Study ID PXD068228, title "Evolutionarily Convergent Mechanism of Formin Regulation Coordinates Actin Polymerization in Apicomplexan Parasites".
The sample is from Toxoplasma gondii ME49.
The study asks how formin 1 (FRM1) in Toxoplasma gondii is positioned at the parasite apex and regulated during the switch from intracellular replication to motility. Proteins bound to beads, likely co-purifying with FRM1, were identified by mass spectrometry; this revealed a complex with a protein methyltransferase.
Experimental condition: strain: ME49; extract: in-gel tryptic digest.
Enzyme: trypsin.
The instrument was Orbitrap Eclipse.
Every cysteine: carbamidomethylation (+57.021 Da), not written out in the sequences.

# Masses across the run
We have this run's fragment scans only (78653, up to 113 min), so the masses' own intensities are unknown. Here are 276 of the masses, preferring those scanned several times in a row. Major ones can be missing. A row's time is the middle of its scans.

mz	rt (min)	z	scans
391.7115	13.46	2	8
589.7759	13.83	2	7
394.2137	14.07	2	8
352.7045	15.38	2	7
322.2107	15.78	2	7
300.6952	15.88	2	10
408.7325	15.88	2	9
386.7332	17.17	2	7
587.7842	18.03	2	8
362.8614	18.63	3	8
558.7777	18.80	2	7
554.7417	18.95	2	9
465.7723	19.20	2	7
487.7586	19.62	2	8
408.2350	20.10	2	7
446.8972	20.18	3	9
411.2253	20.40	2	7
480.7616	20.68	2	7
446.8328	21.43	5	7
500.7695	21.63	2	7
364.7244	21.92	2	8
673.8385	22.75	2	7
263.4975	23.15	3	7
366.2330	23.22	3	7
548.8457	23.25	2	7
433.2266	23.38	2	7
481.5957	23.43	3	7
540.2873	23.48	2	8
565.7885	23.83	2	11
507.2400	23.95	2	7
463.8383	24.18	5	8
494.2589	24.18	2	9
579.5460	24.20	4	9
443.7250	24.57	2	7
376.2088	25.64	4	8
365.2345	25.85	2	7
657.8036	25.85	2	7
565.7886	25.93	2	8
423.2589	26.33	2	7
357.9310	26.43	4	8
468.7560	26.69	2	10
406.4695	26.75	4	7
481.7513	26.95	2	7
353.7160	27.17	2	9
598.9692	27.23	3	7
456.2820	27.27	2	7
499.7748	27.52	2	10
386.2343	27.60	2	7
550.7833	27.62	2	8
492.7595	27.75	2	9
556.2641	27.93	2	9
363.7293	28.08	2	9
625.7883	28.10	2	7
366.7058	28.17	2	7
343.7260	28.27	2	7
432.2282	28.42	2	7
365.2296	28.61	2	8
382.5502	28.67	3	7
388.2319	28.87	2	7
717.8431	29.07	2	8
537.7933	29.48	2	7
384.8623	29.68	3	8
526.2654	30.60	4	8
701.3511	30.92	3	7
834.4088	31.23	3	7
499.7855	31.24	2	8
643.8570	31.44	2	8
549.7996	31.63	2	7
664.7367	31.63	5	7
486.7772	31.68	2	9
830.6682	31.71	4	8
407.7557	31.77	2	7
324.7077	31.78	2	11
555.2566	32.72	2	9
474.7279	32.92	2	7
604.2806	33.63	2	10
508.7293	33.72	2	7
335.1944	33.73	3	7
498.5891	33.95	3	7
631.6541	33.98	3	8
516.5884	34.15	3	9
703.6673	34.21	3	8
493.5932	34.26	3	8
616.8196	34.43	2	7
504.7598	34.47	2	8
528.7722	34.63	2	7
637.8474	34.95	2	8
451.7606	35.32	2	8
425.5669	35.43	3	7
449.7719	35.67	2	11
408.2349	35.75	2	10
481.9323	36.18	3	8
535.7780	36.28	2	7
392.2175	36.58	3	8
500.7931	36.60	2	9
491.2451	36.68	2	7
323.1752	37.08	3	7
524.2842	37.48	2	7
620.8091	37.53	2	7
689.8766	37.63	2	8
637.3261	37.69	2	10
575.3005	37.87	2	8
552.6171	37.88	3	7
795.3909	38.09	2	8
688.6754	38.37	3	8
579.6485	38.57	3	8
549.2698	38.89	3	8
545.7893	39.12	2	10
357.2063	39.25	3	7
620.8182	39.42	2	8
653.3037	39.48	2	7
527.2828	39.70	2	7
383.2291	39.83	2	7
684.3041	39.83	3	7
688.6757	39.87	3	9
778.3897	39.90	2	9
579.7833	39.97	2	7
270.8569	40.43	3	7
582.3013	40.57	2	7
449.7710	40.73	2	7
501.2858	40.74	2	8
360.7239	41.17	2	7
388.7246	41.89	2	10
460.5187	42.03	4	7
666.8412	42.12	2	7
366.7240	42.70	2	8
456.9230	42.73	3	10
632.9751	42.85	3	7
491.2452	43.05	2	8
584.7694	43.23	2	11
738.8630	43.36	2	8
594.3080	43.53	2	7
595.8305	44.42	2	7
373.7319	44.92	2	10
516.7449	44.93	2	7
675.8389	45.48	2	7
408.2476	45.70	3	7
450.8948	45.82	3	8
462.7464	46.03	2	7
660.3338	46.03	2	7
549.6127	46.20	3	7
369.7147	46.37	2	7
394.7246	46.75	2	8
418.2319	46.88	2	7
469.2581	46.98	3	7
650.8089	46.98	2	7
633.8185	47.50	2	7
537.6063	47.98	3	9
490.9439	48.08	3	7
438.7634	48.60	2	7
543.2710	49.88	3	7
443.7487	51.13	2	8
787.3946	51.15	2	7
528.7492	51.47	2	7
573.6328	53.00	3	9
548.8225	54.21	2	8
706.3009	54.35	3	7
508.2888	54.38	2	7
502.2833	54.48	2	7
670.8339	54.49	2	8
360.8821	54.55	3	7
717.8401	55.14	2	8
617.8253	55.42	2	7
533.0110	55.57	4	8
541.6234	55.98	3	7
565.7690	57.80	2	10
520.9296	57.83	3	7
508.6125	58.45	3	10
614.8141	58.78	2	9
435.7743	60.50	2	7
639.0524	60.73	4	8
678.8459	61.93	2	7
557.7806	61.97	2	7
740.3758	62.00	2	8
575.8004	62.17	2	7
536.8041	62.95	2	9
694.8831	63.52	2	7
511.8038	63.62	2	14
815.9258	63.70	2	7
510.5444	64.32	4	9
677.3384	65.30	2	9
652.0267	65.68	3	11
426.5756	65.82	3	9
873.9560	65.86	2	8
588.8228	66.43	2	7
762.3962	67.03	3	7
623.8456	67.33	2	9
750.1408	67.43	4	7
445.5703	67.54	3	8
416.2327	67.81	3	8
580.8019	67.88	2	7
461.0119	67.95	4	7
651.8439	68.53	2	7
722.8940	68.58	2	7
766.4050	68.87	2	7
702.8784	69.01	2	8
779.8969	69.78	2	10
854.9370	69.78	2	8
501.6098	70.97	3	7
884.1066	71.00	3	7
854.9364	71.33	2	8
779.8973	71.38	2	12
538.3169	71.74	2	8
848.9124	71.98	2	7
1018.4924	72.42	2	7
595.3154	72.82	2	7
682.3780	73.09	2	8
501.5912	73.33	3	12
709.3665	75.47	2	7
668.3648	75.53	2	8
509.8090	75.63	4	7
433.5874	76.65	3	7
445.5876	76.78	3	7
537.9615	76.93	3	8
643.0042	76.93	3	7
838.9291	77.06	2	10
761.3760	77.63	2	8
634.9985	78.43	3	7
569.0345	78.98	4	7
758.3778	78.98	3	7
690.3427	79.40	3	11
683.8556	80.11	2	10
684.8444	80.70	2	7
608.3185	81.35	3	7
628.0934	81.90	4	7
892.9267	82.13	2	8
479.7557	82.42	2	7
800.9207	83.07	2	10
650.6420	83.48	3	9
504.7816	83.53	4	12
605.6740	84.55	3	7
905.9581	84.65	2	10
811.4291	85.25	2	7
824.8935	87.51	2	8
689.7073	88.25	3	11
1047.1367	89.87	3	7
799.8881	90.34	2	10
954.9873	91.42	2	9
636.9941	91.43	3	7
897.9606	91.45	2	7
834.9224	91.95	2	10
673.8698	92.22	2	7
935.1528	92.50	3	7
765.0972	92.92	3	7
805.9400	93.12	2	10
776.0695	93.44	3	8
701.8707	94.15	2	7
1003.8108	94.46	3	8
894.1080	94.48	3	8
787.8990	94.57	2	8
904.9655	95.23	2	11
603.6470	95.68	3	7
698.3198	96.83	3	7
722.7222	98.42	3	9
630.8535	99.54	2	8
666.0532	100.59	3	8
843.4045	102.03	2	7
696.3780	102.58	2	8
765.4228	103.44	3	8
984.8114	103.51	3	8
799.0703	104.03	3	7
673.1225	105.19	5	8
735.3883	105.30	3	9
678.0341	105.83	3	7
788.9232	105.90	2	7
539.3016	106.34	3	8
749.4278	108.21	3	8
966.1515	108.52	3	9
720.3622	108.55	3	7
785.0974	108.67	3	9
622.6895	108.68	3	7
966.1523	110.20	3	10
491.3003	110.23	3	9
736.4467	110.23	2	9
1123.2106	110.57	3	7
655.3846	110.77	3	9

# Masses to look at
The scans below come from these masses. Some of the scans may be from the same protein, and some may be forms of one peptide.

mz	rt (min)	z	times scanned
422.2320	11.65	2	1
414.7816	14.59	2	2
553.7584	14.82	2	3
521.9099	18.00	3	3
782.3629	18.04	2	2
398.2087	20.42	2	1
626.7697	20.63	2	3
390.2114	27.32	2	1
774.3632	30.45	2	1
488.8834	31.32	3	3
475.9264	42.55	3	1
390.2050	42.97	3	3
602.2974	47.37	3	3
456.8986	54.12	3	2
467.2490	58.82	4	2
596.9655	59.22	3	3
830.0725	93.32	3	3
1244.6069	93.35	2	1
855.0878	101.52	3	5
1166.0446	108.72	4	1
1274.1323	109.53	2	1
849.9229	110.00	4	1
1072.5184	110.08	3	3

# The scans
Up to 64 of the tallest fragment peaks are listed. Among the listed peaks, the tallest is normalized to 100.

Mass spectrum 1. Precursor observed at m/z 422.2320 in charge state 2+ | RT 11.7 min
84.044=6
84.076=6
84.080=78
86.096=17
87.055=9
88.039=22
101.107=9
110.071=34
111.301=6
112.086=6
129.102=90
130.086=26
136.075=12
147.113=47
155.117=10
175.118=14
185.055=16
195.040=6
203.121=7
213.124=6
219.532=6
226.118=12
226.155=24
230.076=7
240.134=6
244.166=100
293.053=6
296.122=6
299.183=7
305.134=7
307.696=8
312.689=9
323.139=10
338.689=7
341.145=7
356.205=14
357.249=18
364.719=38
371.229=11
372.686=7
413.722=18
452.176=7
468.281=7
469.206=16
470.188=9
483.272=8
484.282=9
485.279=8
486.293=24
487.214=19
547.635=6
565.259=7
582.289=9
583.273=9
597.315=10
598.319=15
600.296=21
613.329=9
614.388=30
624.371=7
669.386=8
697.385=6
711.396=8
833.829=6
Assigned peaks: 244.166 is y2+ | 129.102 is y1-H2O+ | 84.080 is imm K-NH3 | 147.113 is y1+ | 364.719 is y6++ | 614.388 is y5+ | 130.086 is y1-NH3+ | 486.293 is y4+ | 226.155 is y2-H2O+ | 88.039 is a1+ | 600.296 is b5+ | 487.214 is b4+ | 413.722 is precursor-NH3++ | 357.249 is y3+ | 86.096 is imm L/I | 469.206 is b4-H2O+ | 356.205 is y6-NH3++ | 371.229 is internal KEL | 470.188 is b4-NH3+ | 582.289 is b5-H2O+ | 583.273 is b5-NH3+ | 87.055 is imm N | 101.107 is imm K | 711.396 is y6-NH3+ | 307.696 is y5++ | 230.076 is b2+ | 468.281 is y4-H2O+ | 299.183 is y5-NH3++ | 341.145 is b3-NH3+ | 84.044 is imm E-H2O
Best hit: DNKELPK
Reliability: near certain, 99%
Next best: -

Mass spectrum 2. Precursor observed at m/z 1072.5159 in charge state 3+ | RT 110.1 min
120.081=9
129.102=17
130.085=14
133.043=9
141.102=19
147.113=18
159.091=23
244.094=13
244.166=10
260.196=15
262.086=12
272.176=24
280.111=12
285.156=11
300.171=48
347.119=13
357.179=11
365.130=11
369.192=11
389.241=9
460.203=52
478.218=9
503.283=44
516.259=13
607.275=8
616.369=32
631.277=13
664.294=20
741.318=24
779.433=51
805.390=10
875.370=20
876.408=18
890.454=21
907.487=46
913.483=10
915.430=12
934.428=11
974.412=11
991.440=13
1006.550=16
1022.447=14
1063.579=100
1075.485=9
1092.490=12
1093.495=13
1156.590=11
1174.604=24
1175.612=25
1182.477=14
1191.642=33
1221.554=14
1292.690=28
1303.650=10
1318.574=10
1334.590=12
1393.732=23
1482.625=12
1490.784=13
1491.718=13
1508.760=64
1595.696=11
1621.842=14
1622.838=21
Assigned peaks: 1063.579 is y9+ | 1508.760 is y13+ | 460.203 is b3+ | 779.433 is y6+ | 300.171 is b2+ | 907.487 is y7+ | 503.283 is y4+ | 1191.642 is y10+ | 616.369 is y5+ | 1292.690 is y11+ | 1175.612 is y10-NH3+ isotope | 272.176 is a2+ | 1174.604 is y10-NH3+ | 159.091 is imm W | 1393.732 is y12+ | 1622.838 is y14+ isotope | 890.454 is y7-NH3+ | 664.294 is b5+ | 147.113 is y1+ | 129.102 is y1-H2O+ | 1006.550 is y8+ | 260.196 is y2+ | 1621.842 is y14+ | 130.085 is y1-NH3+ | 1491.718 is y13-NH3+ | 1093.495 is b9+ isotope | 991.440 is b8+ | 347.119 is internal WC | 244.094 is internal NE | 1334.590 is b12+ | 1092.490 is b9+ | 262.086 is internal NM[Oxidation] | 285.156 is internal QGV | 365.130 is internal CFG | 357.179 is internal LNE | 133.043 is imm C(cam) | 120.081 is imm F | 389.241 is y3+ | 607.275 is b4+
Best hit: IWCFGPETTGANM[Oxidation]LIDTTQGVQYLNEIK
Reliability: near certain, 99%
Next best: -

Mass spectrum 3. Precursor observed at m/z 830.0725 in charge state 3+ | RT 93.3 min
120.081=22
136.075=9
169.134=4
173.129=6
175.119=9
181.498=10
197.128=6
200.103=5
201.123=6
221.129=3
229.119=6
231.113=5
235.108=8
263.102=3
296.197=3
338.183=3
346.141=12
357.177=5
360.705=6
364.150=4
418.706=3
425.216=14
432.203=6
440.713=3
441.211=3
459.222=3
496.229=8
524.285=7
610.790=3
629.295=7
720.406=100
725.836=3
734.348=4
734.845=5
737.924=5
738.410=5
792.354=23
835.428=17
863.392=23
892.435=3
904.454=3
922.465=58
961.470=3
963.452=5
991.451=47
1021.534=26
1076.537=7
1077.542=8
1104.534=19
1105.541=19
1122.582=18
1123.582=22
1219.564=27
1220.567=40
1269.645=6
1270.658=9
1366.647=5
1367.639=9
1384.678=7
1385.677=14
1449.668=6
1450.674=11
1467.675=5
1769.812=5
Assigned peaks: 720.406 is y6+ | 922.465 is y8+ | 991.451 is b8+ | 1220.567 is b10+ isotope | 1219.564 is b10+ | 1021.534 is y9+ | 792.354 is b6+ | 863.392 is b7+ | 1123.582 is y10+ isotope | 120.081 is imm F | 1105.541 is b9+ isotope | 1104.534 is b9+ | 1122.582 is y10+ | 835.428 is y7+ | 425.216 is y3+ | 346.141 is internal EYA-H2O | 1450.674 is b12-H2O+ isotope | 1367.639 is y12-NH3+ | 136.075 is imm Y | 1270.658 is y11+ isotope | 175.119 is y1+ | 235.108 is internal YA | 1077.542 is a9+ isotope | 496.229 is b8++ | 524.285 is y4+ | 1384.678 is y12+ | 629.295 is b5+ | 1076.537 is a9+ | 1449.668 is b12-H2O+ | 197.128 is internal PV | 432.203 is b7++ | 201.123 is a2+ | 229.119 is b2+ | 1269.645 is y11+ | 360.705 is y6++ | 200.103 is internal AQ | 1467.675 is b12+ | 963.452 is a8+ | 357.177 is internal QID | 734.845 is b12++ isotope | 169.134 is internal PV-CO | 734.348 is b12++ | 364.150 is internal EYA | 263.102 is internal DF | 296.197 is internal PVV | 725.836 is b12-NH3++ | 338.183 is y2+ | 904.454 is y8-H2O+
Best hit: DLRDEYAQIDFTVSDPVVSYR
Reliability: near certain, 99%
Next best: -

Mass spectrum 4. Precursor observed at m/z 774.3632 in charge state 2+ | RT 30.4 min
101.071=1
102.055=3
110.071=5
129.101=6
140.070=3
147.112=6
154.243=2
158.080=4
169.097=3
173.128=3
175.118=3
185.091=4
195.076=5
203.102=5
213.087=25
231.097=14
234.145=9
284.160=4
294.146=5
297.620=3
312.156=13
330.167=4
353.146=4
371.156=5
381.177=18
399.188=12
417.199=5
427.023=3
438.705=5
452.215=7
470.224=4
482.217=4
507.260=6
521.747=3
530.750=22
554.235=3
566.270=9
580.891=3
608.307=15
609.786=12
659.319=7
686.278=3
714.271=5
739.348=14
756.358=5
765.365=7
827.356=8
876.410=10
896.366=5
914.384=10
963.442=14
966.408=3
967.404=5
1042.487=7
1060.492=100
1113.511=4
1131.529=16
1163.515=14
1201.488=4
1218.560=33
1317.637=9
Assigned peaks: 1060.492 is y9+ | 1218.560 is y11+ | 213.087 is b2-H2O+ | 530.750 is y9++ | 1131.529 is y10+ | 608.307 is y5+ | 231.097 is b2+ | 739.348 is y6+ | 963.442 is y8+ | 312.156 is b3-H2O+ | 609.786 is y11++ | 399.188 is b4-H2O+ | 876.410 is y7+ | 566.270 is y10++ | 234.145 is y2+ | 1317.637 is y12+ | 1042.487 is y9-H2O+ | 765.365 is precursor-H2O++ | 659.319 is y12++ | 129.101 is y1-H2O+ | 507.260 is y4+ | 147.112 is y1+ | 438.705 is y7++ | 417.199 is b4+ | 714.271 is internal PSHMTC | 203.102 is a2+ | 110.071 is imm H | 330.167 is b3+ | 185.091 is internal PS | 470.224 is b5-H2O+ | 1113.511 is y10-H2O+ | 1201.488 is b11+ | 169.097 is internal AP | 102.055 is a1+ | 521.747 is y9-H2O++
Best hit: ETVSAPSHMTCLSK
Reliability: near certain, 99%
Next best: -

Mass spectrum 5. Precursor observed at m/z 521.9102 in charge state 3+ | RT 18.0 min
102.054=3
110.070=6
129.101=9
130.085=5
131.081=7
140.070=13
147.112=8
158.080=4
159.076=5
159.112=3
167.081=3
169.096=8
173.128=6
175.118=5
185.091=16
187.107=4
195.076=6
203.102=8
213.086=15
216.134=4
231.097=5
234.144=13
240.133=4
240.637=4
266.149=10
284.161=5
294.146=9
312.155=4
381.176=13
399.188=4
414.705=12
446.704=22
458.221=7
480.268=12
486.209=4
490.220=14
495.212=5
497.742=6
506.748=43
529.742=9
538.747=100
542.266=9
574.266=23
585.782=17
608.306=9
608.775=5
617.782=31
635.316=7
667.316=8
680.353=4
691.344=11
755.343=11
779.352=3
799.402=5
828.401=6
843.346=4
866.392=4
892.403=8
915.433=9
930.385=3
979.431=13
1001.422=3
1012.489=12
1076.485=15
Relative to scan 4, the neutral mass is about 16.00 Da heavier. The peaks in common include that scan's b2+, y1+, y2+ and y5+. Shifted by that mass, divided by the ion's charge: scan 4's y6+ to 755.343, y7+ to 892.403, y7++ to 446.704, y8+ to 979.431, y9+ to 1076.485.
Assigned peaks: 538.747 is y9++ | 506.748 is y9-CH4SO++ | 617.782 is y11++ | 574.266 is y10++ | 446.704 is y7++ | 585.782 is y11-CH4SO++ | 185.091 is internal PS | 213.086 is b2-H2O+ | 1076.485 is y9+ | 490.220 is y8++ | 979.431 is y8+ | 234.144 is y2+ | 414.705 is y7-CH4SO++ | 1012.489 is y9-CH4SO+ | 755.343 is y6+ | 691.344 is y6-CH4SO+ | 129.101 is y1-H2O+ | 915.433 is y8-CH4SO+ | 542.266 is y10-CH4SO++ | 529.742 is y9-H2O++ | 608.306 is y5+ | 667.316 is y12++ | 203.102 is a2+ | 892.403 is y7+ | 147.112 is y1+ | 169.096 is internal AP | 131.081 is internal SA-CO | 458.221 is y8-CH4SO++ | 635.316 is y12-CH4SO++ | 110.070 is imm H | 828.401 is y7-CH4SO+ | 231.097 is b2+ | 159.076 is internal SA | 130.085 is y1-NH3+ | 608.775 is y11-H2O++ | 399.188 is b4-H2O+ | 187.107 is internal VS | 312.155 is b3-H2O+ | 216.134 is y2-H2O+ | 167.081 is internal PS-H2O | 159.112 is internal VS-CO | 102.054 is a1+
Best hit: ETVSAPSHM[Oxidation]TCLSK
Reliability: near certain, 99%
Next best: -

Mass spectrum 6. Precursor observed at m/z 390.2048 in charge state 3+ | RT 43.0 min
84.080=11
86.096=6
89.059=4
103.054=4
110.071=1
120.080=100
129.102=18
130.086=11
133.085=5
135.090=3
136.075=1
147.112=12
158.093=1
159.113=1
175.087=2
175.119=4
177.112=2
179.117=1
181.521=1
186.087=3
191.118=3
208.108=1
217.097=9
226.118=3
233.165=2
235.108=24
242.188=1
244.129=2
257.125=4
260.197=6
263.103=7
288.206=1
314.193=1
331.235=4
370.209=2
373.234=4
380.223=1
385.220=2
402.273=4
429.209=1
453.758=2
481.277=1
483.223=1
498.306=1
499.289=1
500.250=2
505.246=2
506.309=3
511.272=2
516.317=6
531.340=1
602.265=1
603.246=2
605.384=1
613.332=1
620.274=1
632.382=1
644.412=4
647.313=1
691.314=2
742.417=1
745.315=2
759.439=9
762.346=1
Assigned peaks: 120.080 is imm F | 235.108 is a2+ | 129.102 is y1-H2O+ | 147.112 is y1+ | 84.080 is imm K-NH3 | 130.086 is y1-NH3+ | 759.439 is y7+ | 263.103 is b2+ | 516.317 is y5+ | 260.197 is y2+ | 86.096 is imm L/I | 402.273 is y4+ | 644.412 is y6+ | 257.125 is internal NAA | 331.235 is y3+ | 186.087 is internal NA | 453.758 is y8++ | 244.129 is internal DK | 511.272 is y9++ | 505.246 is internal FDKN | 385.220 is internal KNAA | 370.209 is internal NAAL | 314.193 is y6-NH3++ | 380.223 is y7++ | 158.093 is internal NA-CO | 242.188 is y2-H2O+ | 429.209 is internal DKNA | 742.417 is y7-NH3+ | 499.289 is y5-NH3+
Best hit: FDFDKNAALK
Reliability: near certain, 99%
Next best: -

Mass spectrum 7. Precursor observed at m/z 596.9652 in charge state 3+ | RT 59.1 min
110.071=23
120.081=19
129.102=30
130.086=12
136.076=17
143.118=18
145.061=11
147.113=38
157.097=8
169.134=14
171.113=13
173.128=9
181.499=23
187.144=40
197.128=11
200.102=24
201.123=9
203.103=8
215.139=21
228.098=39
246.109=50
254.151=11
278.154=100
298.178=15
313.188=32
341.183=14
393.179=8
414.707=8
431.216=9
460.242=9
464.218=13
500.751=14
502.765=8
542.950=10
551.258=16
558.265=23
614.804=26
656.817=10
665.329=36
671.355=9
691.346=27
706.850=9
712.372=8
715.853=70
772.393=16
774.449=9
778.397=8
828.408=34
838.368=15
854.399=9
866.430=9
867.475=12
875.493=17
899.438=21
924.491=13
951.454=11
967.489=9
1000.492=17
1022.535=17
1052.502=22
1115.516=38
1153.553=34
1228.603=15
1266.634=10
Assigned peaks: 278.154 is y2+ | 715.853 is y13++ | 246.109 is b3+ | 187.144 is internal TL-CO | 228.098 is b3-H2O+ | 147.113 is y1+ | 1115.516 is y10+ | 665.329 is y12++ | 828.408 is y7+ | 129.102 is y1-H2O+ | 691.346 is y6+ | 614.804 is y11++ | 558.265 is y10++ | 110.071 is imm H | 215.139 is internal TL | 899.438 is y8+ | 1000.492 is y9+ | 772.393 is y14++ | 1228.603 is y11+ | 341.183 is b4-H2O+ | 500.751 is y9++ | 464.218 is y4+ | 130.086 is y1-NH3+ | 197.128 is internal TL-H2O | 145.061 is b2+ | 656.817 is y12-NH3++ | 706.850 is y13-H2O++ | 431.216 is internal TTLD | 460.242 is b5+ | 414.707 is y7++ | 203.103 is internal TT | 393.179 is y3+
Best hit: SGTLTTLDTAHNIADMK
Reliability: near certain, 99%
Next best: -

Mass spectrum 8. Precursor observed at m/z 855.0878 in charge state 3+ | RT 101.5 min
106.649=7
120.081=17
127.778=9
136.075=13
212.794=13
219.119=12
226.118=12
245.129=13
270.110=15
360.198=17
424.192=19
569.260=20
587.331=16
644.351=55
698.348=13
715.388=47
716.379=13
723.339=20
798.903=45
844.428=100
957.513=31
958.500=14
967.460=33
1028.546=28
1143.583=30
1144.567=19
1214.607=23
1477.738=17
Assigned peaks: 844.428 is y8+ | 644.351 is y6+ | 715.388 is y7+ | 798.903 is y16++ | 967.460 is b8+ | 957.513 is y9+ | 1143.583 is y11+ | 1028.546 is y10+ | 1214.607 is y12+ | 569.260 is internal PDGLAD | 723.339 is b6+ | 424.192 is b3+ | 360.198 is y3+ | 120.081 is imm F | 587.331 is y5+ | 270.110 is internal PDG | 136.075 is imm Y | 698.348 is y7-NH3+ | 245.129 is internal PF
Best hit: LYM[Oxidation]VAEPFPDGLADAIEAGQVNAR
Reliability: near certain, 99%
Next best: -

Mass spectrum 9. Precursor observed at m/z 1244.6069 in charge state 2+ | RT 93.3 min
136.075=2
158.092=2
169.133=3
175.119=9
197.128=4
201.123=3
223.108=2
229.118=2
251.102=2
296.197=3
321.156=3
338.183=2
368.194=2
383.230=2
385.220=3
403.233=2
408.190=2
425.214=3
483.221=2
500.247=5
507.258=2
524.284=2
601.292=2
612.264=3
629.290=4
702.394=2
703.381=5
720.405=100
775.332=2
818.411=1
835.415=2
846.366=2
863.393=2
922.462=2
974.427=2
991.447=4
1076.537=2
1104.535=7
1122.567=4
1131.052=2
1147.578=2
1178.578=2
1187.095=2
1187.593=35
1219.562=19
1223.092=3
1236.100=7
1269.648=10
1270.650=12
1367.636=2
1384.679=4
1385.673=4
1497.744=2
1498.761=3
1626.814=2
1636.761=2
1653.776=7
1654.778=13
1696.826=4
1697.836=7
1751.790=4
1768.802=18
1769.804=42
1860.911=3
Same neutral mass as scan 3, at another charge and at about the same time. Shared peaks include that scan's y1+, y2+, y3+, y4+, y6+, y8+, y11+ and y12+.
Assigned peaks: 720.405 is y6+ | 1219.562 is b10+ | 1768.802 is b15+ | 1654.778 is b14+ isotope | 1270.650 is y11+ isotope | 1269.648 is y11+ | 175.119 is y1+ | 1104.535 is b9+ | 1236.100 is precursor-NH3++ | 1653.776 is b14+ | 703.381 is y6-NH3+ | 500.247 is b4+ | 197.128 is internal PV | 991.447 is b8+ | 1385.673 is y12+ isotope | 629.290 is b5+ | 1751.790 is b15-NH3+ | 1384.679 is y12+ | 169.133 is internal PV-CO | 385.220 is b3+ | 425.214 is y3+ | 201.123 is a2+ | 612.264 is b5-NH3+ | 321.156 is y2-NH3+ | 296.197 is internal PVV | 524.284 is y4+ | 408.190 is y3-NH3+ | 483.221 is b4-NH3+ | 223.108 is internal SY-CO | 863.393 is b7+ | 1367.636 is y12-NH3+ | 601.292 is a5+ | 922.462 is y8+ | 338.183 is y2+ | 1497.744 is y13+ | 136.075 is imm Y | 974.427 is b8-NH3+ | 702.394 is y6-H2O+ | 158.092 is y1-NH3+ | 846.366 is b7-NH3+ | 507.258 is y4-NH3+ | 775.332 is b6-NH3+ | 229.118 is b2+ | 1076.537 is a9+ | 1187.095 is y20++ | 1178.578 is y20-NH3++ | 368.194 is b3-NH3+ | 383.230 is internal PVVS | 251.102 is internal SY | 1636.761 is b14-NH3+ | 818.411 is y7-NH3+
Best hit: DLRDEYAQIDFTVSDPVVSYR
Reliability: near certain, 99%
Next best: -

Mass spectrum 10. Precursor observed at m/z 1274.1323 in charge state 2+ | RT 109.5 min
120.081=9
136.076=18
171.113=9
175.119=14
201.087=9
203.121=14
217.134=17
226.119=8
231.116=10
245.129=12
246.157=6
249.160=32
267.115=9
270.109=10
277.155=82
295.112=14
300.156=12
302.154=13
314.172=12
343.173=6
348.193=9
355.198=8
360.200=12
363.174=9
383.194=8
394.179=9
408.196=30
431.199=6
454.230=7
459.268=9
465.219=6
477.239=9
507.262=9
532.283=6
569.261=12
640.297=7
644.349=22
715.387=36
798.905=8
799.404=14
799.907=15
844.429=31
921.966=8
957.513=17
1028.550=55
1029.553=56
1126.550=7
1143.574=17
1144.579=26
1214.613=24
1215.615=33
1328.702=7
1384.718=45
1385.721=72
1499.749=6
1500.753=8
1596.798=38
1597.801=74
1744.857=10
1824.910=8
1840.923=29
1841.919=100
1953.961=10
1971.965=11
Against scan 8, this peptide measures about 15.99 Da lighter. The peaks in common include that scan's y6+, y7+, y8+, y9+, y10+, y11+, y12+ and y16++. Moved by the same mass: that scan's b3+ to 408.196.
Assigned peaks: 277.155 is b2+ | 1385.721 is y14+ isotope | 1029.553 is y10+ isotope | 1028.550 is y10+ | 1384.718 is y14+ | 1596.798 is y16+ | 715.387 is y7+ | 1215.615 is y12+ isotope | 249.160 is a2+ | 844.429 is y8+ | 408.196 is b3+ | 1840.923 is y18+ | 1214.613 is y12+ | 644.349 is y6+ | 136.076 is imm Y | 1143.574 is y11+ | 957.513 is y9+ | 217.134 is internal PF-CO | 799.907 is y16++ 2nd isotope | 295.112 is internal YM | 203.121 is internal MV-CO | 175.119 is y1+ | 799.404 is y16++ isotope | 302.154 is internal MVA | 245.129 is internal PF | 314.172 is internal AIE | 360.200 is y3+ | 569.261 is internal PDGLAD | 300.156 is internal VAE | 270.109 is internal PDG | 231.116 is internal MV | 507.262 is b4+ | 267.115 is internal YM-CO | 171.113 is internal VA | 201.087 is internal AE | 120.081 is imm F | 394.179 is internal YMV | 459.268 is y4+ | 1500.753 is y15+ isotope | 798.905 is y16++ | 383.194 is internal PDGL | 1126.550 is y11-NH3+ | 454.230 is internal PDGLA | 246.157 is y2+ | 431.199 is internal MVAE | 465.219 is internal YMVA | 1499.749 is y15+ | 343.173 is y3-NH3+
Best hit: LYMVAEPFPDGLADAIEAGQVNAR
Reliability: near certain, 99%
Next best: -

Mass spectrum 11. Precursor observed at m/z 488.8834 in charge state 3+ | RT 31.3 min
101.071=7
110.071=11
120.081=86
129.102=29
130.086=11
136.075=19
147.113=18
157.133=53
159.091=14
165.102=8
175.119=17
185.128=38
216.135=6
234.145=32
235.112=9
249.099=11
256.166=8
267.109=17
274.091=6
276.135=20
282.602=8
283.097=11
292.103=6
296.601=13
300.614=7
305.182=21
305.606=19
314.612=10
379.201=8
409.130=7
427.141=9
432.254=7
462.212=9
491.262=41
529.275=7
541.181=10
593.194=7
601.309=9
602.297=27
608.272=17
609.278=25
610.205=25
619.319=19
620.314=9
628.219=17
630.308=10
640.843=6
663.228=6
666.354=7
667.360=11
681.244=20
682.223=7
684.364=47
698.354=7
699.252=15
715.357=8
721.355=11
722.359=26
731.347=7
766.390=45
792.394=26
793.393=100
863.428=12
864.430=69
Assigned peaks: 120.081 is imm F | 766.390 is y6+ | 491.262 is y4+ | 234.145 is y2+ | 129.102 is y1-H2O+ | 602.297 is y5-NH3+ | 610.205 is b5-H2O+ | 305.182 is y3+ | 276.135 is internal FQ | 681.244 is b6-H2O+ | 619.319 is y5+ | 305.606 is b5-H2O++ | 147.113 is y1+ | 628.219 is b5+ | 267.109 is b2+ | 699.252 is b6+ | 159.091 is imm W | 110.071 is imm H | 249.099 is b2-H2O+ | 130.086 is y1-NH3+ | 541.181 is b4+ | 314.612 is b5++ | 462.212 is internal FQW | 601.309 is y5-H2O+ | 427.141 is b3+ | 409.130 is b3-H2O+ | 682.223 is b6-NH3+ | 101.071 is imm Q | 216.135 is y2-H2O+
Best hit: EHCNSAFQWASK
Reliability: near certain, 99%
Next best: -
Probable second peptide in the scan: LAAINDTMK [z=2] - 185.128 is b2+ | 256.166 is b3+ | 379.201 is y3+ | 608.272 is y5+ | 721.355 is y6+ | 792.394 is y7+ | 863.428 is y8+

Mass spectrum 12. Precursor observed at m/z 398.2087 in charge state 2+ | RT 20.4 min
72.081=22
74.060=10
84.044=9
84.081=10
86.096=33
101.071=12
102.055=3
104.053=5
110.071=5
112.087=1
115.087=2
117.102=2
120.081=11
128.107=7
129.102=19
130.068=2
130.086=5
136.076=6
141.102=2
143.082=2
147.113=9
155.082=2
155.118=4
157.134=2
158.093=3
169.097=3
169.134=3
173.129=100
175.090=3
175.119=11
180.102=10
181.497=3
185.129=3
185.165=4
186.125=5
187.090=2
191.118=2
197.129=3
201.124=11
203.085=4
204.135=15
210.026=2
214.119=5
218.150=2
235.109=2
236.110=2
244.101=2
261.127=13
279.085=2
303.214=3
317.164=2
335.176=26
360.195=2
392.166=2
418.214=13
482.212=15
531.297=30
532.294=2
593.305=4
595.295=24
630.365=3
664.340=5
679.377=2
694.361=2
Assigned peaks: 173.129 is a2+ | 86.096 is imm L/I | 531.297 is y5-CH4SO+ | 335.176 is y3+ | 595.295 is y5+ | 72.081 is imm V | 129.102 is y1-H2O+ | 482.212 is y4+ | 204.135 is y2+ | 418.214 is y4-CH4SO+ | 261.127 is internal IM[Oxidation] | 201.124 is b2+ | 84.081 is imm K-NH3 | 74.060 is a1+ | 147.113 is y1+ | 104.053 is imm M | 186.125 is y2-H2O+ | 130.086 is y1-NH3+ | 630.365 is y6-CH4SO+ | 279.085 is internal M[Oxidation]M | 694.361 is y6+ | 392.166 is internal IM[Oxidation]M | 360.195 is internal VIM[Oxidation] | 317.164 is y3-H2O+
Best hit: TVIM[Oxidation]MGK
Reliability: near certain, 98%
Next best: -

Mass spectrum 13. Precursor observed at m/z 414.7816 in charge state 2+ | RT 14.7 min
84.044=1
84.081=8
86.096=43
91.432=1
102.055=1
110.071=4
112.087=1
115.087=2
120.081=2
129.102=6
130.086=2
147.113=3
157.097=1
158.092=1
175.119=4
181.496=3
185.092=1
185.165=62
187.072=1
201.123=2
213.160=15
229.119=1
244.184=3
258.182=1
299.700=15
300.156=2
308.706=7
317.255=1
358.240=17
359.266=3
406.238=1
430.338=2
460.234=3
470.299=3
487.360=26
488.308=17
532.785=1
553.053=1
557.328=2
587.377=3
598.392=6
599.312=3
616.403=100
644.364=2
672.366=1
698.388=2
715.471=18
Assigned peaks: 616.403 is y5+ | 185.165 is a2+ | 86.096 is imm L/I | 487.360 is y4+ | 715.471 is y6+ | 358.240 is y6++ | 213.160 is b2+ | 299.700 is y5-H2O++ | 84.081 is imm K-NH3 | 308.706 is y5++ | 129.102 is y1-H2O+ | 598.392 is y5-H2O+ | 147.113 is y1+ | 244.184 is y4++ | 470.299 is internal EGLK[Trimethyl] | 201.123 is internal VE-CO | 130.086 is y1-NH3+ | 430.338 is y3+ | 300.156 is internal EGL | 317.255 is y2+ | 84.044 is imm E-H2O | 102.055 is imm E | 229.119 is internal VE | 187.072 is internal EG
Best hit: LVEGLK[Trimethyl]K
Reliability: very likely, 90%
Next best: -

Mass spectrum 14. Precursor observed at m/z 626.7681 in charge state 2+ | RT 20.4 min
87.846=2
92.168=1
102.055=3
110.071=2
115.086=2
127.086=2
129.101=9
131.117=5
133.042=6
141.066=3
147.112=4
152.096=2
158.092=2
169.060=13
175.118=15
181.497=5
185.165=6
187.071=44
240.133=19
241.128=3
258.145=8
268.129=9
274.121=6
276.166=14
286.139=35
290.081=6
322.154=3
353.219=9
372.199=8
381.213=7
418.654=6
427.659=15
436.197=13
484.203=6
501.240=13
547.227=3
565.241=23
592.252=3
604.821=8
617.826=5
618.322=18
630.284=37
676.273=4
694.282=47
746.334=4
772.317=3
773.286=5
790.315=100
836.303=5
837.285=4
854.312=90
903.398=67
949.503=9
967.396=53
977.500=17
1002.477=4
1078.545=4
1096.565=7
Assigned peaks: 790.315 is y6-CH4SO+ | 854.312 is y6+ | 903.398 is y7-CH4SO+ | 967.396 is y7+ | 694.282 is y5+ | 187.071 is b2+ | 630.284 is y5-CH4SO+ | 286.139 is b3+ | 565.241 is y4+ | 427.659 is y6++ | 175.118 is y1+ | 169.060 is b2-H2O+ | 436.197 is y3+ | 501.240 is y4-CH4SO+ | 268.129 is b3-H2O+ | 372.199 is y3-CH4SO+ | 258.145 is a3+ | 381.213 is b4-H2O+ | 290.081 is internal CE | 418.654 is y6-H2O++ | 133.042 is imm C(cam) | 484.203 is y7++ | 274.121 is internal LC | 836.303 is y6-H2O+ | 837.285 is y6-NH3+ | 676.273 is y5-H2O+ | 102.055 is a1+ | 322.154 is y2+ | 547.227 is y4-H2O+ | 158.092 is y1-NH3+
Best hit: EGVLCEENM[Oxidation]R
Reliability: near certain, 99%
Next best: -

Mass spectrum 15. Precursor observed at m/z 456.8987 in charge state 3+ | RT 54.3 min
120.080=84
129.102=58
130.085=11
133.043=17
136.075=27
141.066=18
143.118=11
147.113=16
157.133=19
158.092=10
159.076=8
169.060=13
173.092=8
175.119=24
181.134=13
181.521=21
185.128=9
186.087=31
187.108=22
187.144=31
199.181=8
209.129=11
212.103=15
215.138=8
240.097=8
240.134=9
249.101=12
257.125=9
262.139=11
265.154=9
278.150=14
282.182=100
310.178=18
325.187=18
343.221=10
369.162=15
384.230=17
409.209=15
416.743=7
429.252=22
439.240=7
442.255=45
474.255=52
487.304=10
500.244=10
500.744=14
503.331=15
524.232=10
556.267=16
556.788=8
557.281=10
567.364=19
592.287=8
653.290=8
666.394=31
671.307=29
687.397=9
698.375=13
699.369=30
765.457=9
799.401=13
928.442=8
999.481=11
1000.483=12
Assigned peaks: 120.080 is imm F | 129.102 is y1-H2O+ | 186.087 is b2+ | 671.307 is y5+ | 147.113 is y1+ | 409.209 is y3+ | 799.401 is y6+ | 169.060 is b2-NH3+ | 698.375 is b7+ | 1000.483 is y8+ isotope | 999.481 is y8+ | 130.085 is y1-NH3+ | 262.139 is y2+ | 158.092 is a2+ | 500.244 is y8++ | 524.232 is y4+ | 257.125 is b3+ | 556.788 is y9++ | 240.097 is b3-NH3+ | 653.290 is y5-H2O+ | 928.442 is y7+
Best hit: ANALAEKFDFDK
Reliability: near certain, 99%
Next best: -

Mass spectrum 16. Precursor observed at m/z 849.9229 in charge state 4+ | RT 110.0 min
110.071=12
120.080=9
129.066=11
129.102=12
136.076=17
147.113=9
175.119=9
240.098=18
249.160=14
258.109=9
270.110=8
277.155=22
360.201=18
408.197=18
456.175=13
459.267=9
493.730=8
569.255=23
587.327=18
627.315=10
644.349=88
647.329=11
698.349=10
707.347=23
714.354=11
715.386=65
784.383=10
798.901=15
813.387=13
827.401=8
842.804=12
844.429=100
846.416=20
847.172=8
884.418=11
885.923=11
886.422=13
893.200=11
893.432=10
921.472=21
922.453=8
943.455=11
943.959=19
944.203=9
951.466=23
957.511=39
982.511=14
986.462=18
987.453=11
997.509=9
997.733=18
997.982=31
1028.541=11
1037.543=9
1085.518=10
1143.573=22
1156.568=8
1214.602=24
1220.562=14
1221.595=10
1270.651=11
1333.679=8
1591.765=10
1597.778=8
Against scan 8, this peptide measures about 833.42 Da heavier. Recurring here: scan 8's y6+, y7+, y8+, y9+, y10+, y11+, y12+ and y16++.
Assigned peaks: 844.429 is y8+ | 644.349 is y6+ | 715.386 is y7+ | 957.511 is y9+ | 997.982 is b17-H2O++ | 1214.602 is y12+ | 569.255 is internal PDGLAD | 277.155 is internal LY | 1143.573 is y11+ | 360.201 is y3+ | 587.327 is y5+ | 136.076 is imm Y | 798.901 is y16++ | 249.160 is internal LY-CO | 110.071 is imm H | 1028.541 is y10+ | 714.354 is b12++ | 129.066 is internal AG | 698.349 is y7-NH3+ | 627.315 is y6-NH3+ | 120.080 is imm F | 258.109 is internal ADA | 459.267 is y4+ | 175.119 is y1+ | 270.110 is internal PDG | 827.401 is b14++ | 1597.778 is y29-H2O++
Best hit: SPNKHNRLYM[Oxidation]VAEPFPDGLADAIEAGQVNAR
Reliability: very likely, 90%
Next best: -

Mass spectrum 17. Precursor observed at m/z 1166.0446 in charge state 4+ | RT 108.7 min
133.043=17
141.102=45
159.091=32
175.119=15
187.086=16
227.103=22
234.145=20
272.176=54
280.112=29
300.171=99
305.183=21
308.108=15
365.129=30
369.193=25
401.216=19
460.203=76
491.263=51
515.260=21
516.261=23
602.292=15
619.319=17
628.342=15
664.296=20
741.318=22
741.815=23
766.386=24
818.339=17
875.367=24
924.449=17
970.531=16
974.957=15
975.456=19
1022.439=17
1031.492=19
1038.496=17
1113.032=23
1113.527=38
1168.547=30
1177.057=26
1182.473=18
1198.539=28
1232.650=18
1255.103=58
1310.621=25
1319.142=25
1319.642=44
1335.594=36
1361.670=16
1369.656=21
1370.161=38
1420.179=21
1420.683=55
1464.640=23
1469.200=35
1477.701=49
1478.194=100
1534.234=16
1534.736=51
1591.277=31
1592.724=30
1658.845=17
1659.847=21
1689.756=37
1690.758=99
Compared with scan 2, this peptide measures about 1445.62 Da heavier. The peaks in common include that scan's b2+, b3+ and b5+. Shifted by that mass: scan 2's y1+ to 1592.724 (y13+ here).
Assigned peaks: 1478.194 is y25++ isotope | 1690.758 is b15-NH3+ | 300.171 is b2+ | 460.203 is b3+ | 1255.103 is y21++ | 1420.683 is y24++ isotope | 272.176 is a2+ | 491.263 is y4+ | 1534.736 is y26++ isotope | 1477.701 is y25++ | 1319.642 is y22++ isotope | 1370.161 is y23++ isotope | 1113.527 is y18++ isotope | 1689.756 is b15-H2O+ | 1335.594 is y11+ | 1469.200 is y25-NH3++ | 159.091 is imm W | 1592.724 is y13+ | 1168.547 is y19-NH3++ | 365.129 is internal CFG | 280.112 is internal CF-CO | 1198.539 is y10+ | 1177.057 is y19++ | 1310.621 is y22-NH3++ | 1319.142 is y22++ | 766.386 is y6+ | 1464.640 is y12+ | 1113.032 is y18++ | 227.103 is internal PE | 305.183 is y3+ | 1420.179 is y24++ | 1369.656 is y23++ | 664.296 is b5+ | 234.145 is y2+ | 1031.492 is y17++ | 975.456 is y16++ isotope | 133.043 is imm C(cam) | 619.319 is y5+ | 924.449 is y8+ | 1038.496 is y9+ | 1534.234 is y26++ | 974.957 is y16++ | 308.108 is internal CF | 602.292 is y5-NH3+
Best hit: IWCFGPETTGANM[Oxidation]LIDTTQGVQYLNEIKEHCNSAFQWASK
Reliability: near certain, 99%
Next best: -

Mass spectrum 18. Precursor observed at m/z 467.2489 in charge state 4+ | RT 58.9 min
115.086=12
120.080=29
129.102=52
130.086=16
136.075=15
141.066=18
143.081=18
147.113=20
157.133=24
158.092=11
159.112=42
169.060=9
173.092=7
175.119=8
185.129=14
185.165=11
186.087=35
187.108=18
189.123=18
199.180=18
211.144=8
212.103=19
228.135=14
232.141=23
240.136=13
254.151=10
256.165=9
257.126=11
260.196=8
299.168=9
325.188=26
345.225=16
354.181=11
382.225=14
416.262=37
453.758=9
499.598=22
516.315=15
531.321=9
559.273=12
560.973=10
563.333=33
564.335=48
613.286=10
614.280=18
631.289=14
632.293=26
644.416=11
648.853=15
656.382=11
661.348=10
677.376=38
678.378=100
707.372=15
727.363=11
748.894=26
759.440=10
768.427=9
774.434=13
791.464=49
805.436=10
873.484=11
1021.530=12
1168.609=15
Relative to scan 15, the neutral mass is about 497.29 Da heavier. The peaks in common include scan 15's b2+, b3+ and y1+. Shifted by that mass, divided by the ion's charge: scan 15's y2+ to 759.440 (y7+ here), y4+ to 1021.530 (y9+ here), y5+ to 1168.609 (y10+ here), y8++ to 748.894 (y13++ here), y9++ to 805.436 (y14++ here).
Assigned peaks: 129.102 is y1-H2O+ | 186.087 is b2+ | 120.080 is imm F | 748.894 is y13++ | 499.598 is y13+++ | 147.113 is y1+ | 130.086 is y1-NH3+ | 516.315 is y5+ | 648.853 is y11++ | 1168.609 is y10+ | 1021.530 is y9+ | 158.092 is a2+ | 257.126 is b3+ | 644.416 is y6+ | 560.973 is y15+++ | 805.436 is y14++ | 759.440 is y7+ | 453.758 is y8++ | 169.060 is b2-NH3+ | 260.196 is y2+
Best hit: ANALAEKFDFDKNAALK
Reliability: near certain, 99%
Next best: -
Probable second peptide in the scan: AALNFAIGR [z=2] - 143.081 is b2+ | 175.119 is y1+ | 232.141 is y2+ | 256.165 is b3+ | 345.225 is y3+ | 416.262 is y4+ | 563.333 is y5+ | 677.376 is y6+

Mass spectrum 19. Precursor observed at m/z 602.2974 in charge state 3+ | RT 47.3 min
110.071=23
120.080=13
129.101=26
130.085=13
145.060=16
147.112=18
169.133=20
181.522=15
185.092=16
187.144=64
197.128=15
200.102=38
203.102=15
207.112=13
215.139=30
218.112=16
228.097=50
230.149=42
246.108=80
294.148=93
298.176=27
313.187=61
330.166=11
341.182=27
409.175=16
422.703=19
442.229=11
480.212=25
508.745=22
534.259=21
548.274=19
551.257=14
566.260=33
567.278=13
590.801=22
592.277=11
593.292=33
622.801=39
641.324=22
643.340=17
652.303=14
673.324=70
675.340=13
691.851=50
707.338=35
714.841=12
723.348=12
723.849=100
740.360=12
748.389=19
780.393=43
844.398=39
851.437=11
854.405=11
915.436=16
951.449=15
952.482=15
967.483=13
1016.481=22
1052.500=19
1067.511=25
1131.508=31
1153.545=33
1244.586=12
Relative to scan 7, the neutral mass is about 16.00 Da heavier. Shared peaks include that scan's b2+, b3+ and y1+. Moved by the same mass: that scan's y2+ to 294.148, y3+ to 409.175, y4+ to 480.212, y6+ to 707.338, y7+ to 844.398.
Assigned peaks: 723.849 is y13++ | 294.148 is y2+ | 246.108 is b3+ | 673.324 is y12++ | 187.144 is internal TL-CO | 228.097 is b3-H2O+ | 691.851 is y13-CH4SO++ | 780.393 is y14++ | 230.149 is y2-CH4SO+ | 844.398 is y7+ | 622.801 is y11++ | 707.338 is y6+ | 593.292 is y5+ | 566.260 is y10++ | 1131.508 is y10+ | 215.139 is internal TL | 341.182 is b4-H2O+ | 129.101 is y1-H2O+ | 480.212 is y4+ | 1067.511 is y10-CH4SO+ | 110.071 is imm H | 590.801 is y11-CH4SO++ | 508.745 is y9++ | 641.324 is y12-CH4SO++ | 1016.481 is y9+ | 534.259 is y10-CH4SO++ | 422.703 is y7++ | 748.389 is y14-CH4SO++ | 147.112 is y1+ | 643.340 is y6-CH4SO+ | 218.112 is a3+ | 145.060 is b2+ | 409.175 is y3+ | 915.436 is y8+ | 185.092 is internal TT-H2O | 952.482 is y9-CH4SO+ | 197.128 is internal TL-H2O | 203.102 is internal TT | 130.085 is y1-NH3+ | 1244.586 is y11+ | 714.841 is y13-H2O++ | 442.229 is b5-H2O+ | 330.166 is internal TLD | 851.437 is y8-CH4SO+
Best hit: SGTLTTLDTAHNIADM[Oxidation]K
Reliability: near certain, 99%
Next best: -

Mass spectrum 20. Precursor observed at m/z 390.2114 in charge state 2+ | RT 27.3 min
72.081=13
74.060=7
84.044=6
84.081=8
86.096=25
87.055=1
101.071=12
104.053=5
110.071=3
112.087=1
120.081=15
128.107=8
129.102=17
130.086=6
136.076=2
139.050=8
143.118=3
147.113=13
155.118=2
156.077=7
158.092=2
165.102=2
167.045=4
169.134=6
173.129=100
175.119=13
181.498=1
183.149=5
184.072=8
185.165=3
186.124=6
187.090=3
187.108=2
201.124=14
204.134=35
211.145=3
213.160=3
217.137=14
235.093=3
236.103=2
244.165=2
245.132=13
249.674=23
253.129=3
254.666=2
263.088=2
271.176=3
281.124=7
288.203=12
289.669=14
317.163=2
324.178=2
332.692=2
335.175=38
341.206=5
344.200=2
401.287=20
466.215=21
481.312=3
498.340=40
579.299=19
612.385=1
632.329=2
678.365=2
Against scan 12, this peptide measures about 15.99 Da lighter. Recurring here: that scan's b2+, y1+, y2+ and y3+. Moved by the same mass: scan 12's y4+ to 466.215, y5+ to 579.299, y6+ to 678.365.
Assigned peaks: 173.129 is a2+ | 335.175 is y3+ | 204.134 is y2+ | 86.096 is imm L/I | 466.215 is y4+ | 579.299 is y5+ | 129.102 is y1-H2O+ | 217.137 is internal IM-CO | 201.124 is b2+ | 245.132 is internal IM | 147.113 is y1+ | 72.081 is imm V | 84.081 is imm K-NH3 | 74.060 is a1+ | 186.124 is y2-H2O+ | 130.086 is y1-NH3+ | 104.053 is imm M | 235.093 is internal MM-CO | 185.165 is internal VI-CO | 213.160 is internal VI | 344.200 is internal VIM | 317.163 is y3-H2O+ | 263.088 is internal MM | 187.108 is y2-NH3+ | 678.365 is y6+
Best hit: TVIMMGK
Reliability: near certain, 99%
Next best: -

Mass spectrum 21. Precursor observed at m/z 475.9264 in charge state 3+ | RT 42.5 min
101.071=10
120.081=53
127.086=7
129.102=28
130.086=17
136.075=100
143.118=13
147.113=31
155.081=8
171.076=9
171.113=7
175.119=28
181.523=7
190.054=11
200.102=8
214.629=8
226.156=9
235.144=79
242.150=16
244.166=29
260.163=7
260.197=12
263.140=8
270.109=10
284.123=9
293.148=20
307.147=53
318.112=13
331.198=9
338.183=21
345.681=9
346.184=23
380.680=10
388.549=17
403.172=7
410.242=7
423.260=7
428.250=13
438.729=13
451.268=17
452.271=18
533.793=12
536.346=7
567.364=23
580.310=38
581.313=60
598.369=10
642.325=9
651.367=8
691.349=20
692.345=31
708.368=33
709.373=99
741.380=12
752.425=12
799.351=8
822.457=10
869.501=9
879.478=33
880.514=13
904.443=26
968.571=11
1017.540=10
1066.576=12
Assigned peaks: 136.075 is imm Y | 235.144 is a2+ | 147.113 is y1+ | 129.102 is y1-H2O+ | 388.549 is y10+++ | 130.086 is y1-NH3+ | 880.514 is y7+ | 533.793 is y9++ | 1066.576 is y9+ | 260.197 is y2+ | 752.425 is y6+ | 284.123 is internal PGE | 263.140 is b2+ | 651.367 is y5+ | 260.163 is y4-NH3++ | 536.346 is y4+ | 423.260 is y3+
Best hit: YVPGEKTDLYIK
Reliability: near certain, 99%
Next best: -
Probable second peptide in the scan: AGLQELYR [z=2] - 175.119 is y1+ | 242.150 is b3+ | 338.183 is y2+ | 451.268 is y3+ | 580.310 is y4+ | 708.368 is y5+

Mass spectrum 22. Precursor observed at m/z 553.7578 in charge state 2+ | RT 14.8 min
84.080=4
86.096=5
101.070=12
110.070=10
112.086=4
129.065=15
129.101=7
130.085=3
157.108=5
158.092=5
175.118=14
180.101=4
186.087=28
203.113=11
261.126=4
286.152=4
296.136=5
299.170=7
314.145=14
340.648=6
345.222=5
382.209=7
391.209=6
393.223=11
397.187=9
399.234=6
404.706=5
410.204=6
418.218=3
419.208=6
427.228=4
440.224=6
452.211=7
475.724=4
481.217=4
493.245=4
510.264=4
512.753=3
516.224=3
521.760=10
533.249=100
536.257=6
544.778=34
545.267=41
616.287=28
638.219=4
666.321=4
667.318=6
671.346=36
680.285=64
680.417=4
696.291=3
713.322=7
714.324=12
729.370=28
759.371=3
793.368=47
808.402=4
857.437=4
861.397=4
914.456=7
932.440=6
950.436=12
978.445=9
Assigned peaks: 533.249 is y4+ | 680.285 is y5+ | 793.368 is y6+ | 186.087 is b3+ | 616.287 is y5-CH4SO+ | 729.370 is y6-CH4SO+ | 129.065 is b2+ | 314.145 is b4+ | 175.118 is y1+ | 101.070 is a2+ | 521.760 is precursor-CH4SO++ | 978.445 is y8+ | 397.187 is y6++ | 452.211 is y7-H2O++ | 410.204 is b5-NH3+ | 399.234 is a5+ | 340.648 is y5++ | 86.096 is imm L/I | 158.092 is a3+ | 157.108 is y1-H2O+ | 296.136 is b4-H2O+ | 510.264 is b6-CH4SO+ | 112.086 is imm R-NH3 | 286.152 is a4+ | 261.126 is internal IM[Oxidation] | 481.217 is y8-NH3++ | 427.228 is b5+ | 516.224 is y4-NH3+
Best hit: GAGQIM[Oxidation]PTCR
Reliability: near certain, 99%
Next best: -
Probable second peptide in the scan: QGLHPNDVAR [z=2] - 299.170 is b3+ | 345.222 is y3+ | 671.346 is y6+ | 808.402 is y7+

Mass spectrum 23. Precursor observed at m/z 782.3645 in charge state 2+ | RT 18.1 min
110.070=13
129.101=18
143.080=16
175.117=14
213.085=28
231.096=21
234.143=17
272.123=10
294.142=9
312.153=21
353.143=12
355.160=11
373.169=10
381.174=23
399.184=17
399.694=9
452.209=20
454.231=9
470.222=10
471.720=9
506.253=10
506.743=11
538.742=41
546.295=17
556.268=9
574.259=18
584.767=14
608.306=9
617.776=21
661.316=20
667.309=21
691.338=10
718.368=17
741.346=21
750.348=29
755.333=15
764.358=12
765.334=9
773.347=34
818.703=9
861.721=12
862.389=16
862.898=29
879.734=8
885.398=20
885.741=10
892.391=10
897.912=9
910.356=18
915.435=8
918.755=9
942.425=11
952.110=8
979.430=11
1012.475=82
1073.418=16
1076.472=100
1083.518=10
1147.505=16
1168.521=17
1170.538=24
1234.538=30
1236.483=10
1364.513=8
The same neutral mass as scan 5, in a different charge state and at about the same time. The peaks in common include scan 5's y6+, y7+, y8+, y9+, y9++, y10++, y11++ and y12++.
Assigned peaks: 1076.472 is y9+ | 1012.475 is y9-CH4SO+ | 538.742 is y9++ | 773.347 is precursor-H2O++ | 1234.538 is y11+ | 213.085 is b2-H2O+ | 1170.538 is y11-CH4SO+ | 231.096 is b2+ | 617.776 is y11++ | 667.309 is y12++ | 312.153 is b3-H2O+ | 129.101 is y1-H2O+ | 574.259 is y10++ | 234.143 is y2+ | 399.184 is b4-H2O+ | 1147.505 is y10+ | 755.333 is y6+ | 110.070 is imm H | 979.430 is y8+ | 506.743 is y9-CH4SO++ | 470.222 is b5-H2O+ | 892.391 is y7+ | 1083.518 is y10-CH4SO+ | 691.338 is y6-CH4SO+ | 608.306 is y5+
Best hit: ETVSAPSHM[Oxidation]TCLSK
Reliability: near certain, 99%
Next best: -

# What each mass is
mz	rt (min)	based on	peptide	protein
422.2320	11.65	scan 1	DNKELPK	Translation elongation factor 2 family protein, putative (S8F5K7)
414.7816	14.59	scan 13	LVEGLK[Trimethyl]K	Translation elongation factor 2 family protein, putative (S8F5K7)
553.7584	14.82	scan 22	GAGQIM[Oxidation]PTCR	Translation elongation factor 2 family protein, putative (S8F5K7)
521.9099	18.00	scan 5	ETVSAPSHM[Oxidation]TCLSK	Translation elongation factor 2 family protein, putative (S8F5K7)
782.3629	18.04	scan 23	ETVSAPSHM[Oxidation]TCLSK	Translation elongation factor 2 family protein, putative (S8F5K7)
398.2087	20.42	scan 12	TVIM[Oxidation]MGK	Translation elongation factor 2 family protein, putative (S8F5K7)
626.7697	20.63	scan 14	EGVLCEENM[Oxidation]R	Translation elongation factor 2 family protein, putative (S8F5K7)
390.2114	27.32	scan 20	TVIMMGK	Translation elongation factor 2 family protein, putative (S8F5K7)
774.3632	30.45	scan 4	ETVSAPSHMTCLSK	Translation elongation factor 2 family protein, putative (S8F5K7)
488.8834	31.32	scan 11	EHCNSAFQWASK	Translation elongation factor 2 family protein, putative (S8F5K7)
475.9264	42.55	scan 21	YVPGEKTDLYIK	Translation elongation factor 2 family protein, putative (S8F5K7)
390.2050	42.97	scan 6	FDFDKNAALK	Translation elongation factor 2 family protein, putative (S8F5K7)
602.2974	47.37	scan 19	SGTLTTLDTAHNIADM[Oxidation]K	Translation elongation factor 2 family protein, putative (S8F5K7)
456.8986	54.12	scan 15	ANALAEKFDFDK	Translation elongation factor 2 family protein, putative (S8F5K7)
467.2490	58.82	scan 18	ANALAEKFDFDKNAALK	Translation elongation factor 2 family protein, putative (S8F5K7)
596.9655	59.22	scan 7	SGTLTTLDTAHNIADMK	Translation elongation factor 2 family protein, putative (S8F5K7)
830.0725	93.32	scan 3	DLRDEYAQIDFTVSDPVVSYR	Translation elongation factor 2 family protein, putative (S8F5K7)
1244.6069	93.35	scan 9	DLRDEYAQIDFTVSDPVVSYR	Translation elongation factor 2 family protein, putative (S8F5K7)
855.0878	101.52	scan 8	LYM[Oxidation]VAEPFPDGLADAIEAGQVNAR	Translation elongation factor 2 family protein, putative (S8F5K7)
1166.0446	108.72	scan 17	IWCFGPETTGANM[Oxidation]LIDTTQGVQYLNEIKEHCNSAFQWASK	Translation elongation factor 2 family protein, putative (S8F5K7)
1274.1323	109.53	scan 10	LYMVAEPFPDGLADAIEAGQVNAR	Translation elongation factor 2 family protein, putative (S8F5K7)
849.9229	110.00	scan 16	SPNKHNRLYM[Oxidation]VAEPFPDGLADAIEAGQVNAR	Translation elongation factor 2 family protein, putative (S8F5K7)
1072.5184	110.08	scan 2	IWCFGPETTGANM[Oxidation]LIDTTQGVQYLNEIK	Translation elongation factor 2 family protein, putative (S8F5K7)

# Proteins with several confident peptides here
- Scans 1, 2, 3, 4, 5, 6, 7, 8, 9, 10, 11, 12, 13, 14, 15, 16, 17, 18, 19, 20, 21, 22 and 23: 17 peptides of Translation elongation factor 2 family protein, putative (TGME49_205470, S8F5K7). These scans cover residues 528-539, 544-550, 576-592, 607-620, 654-719, 726-792 and 811-820 of its 952 residues.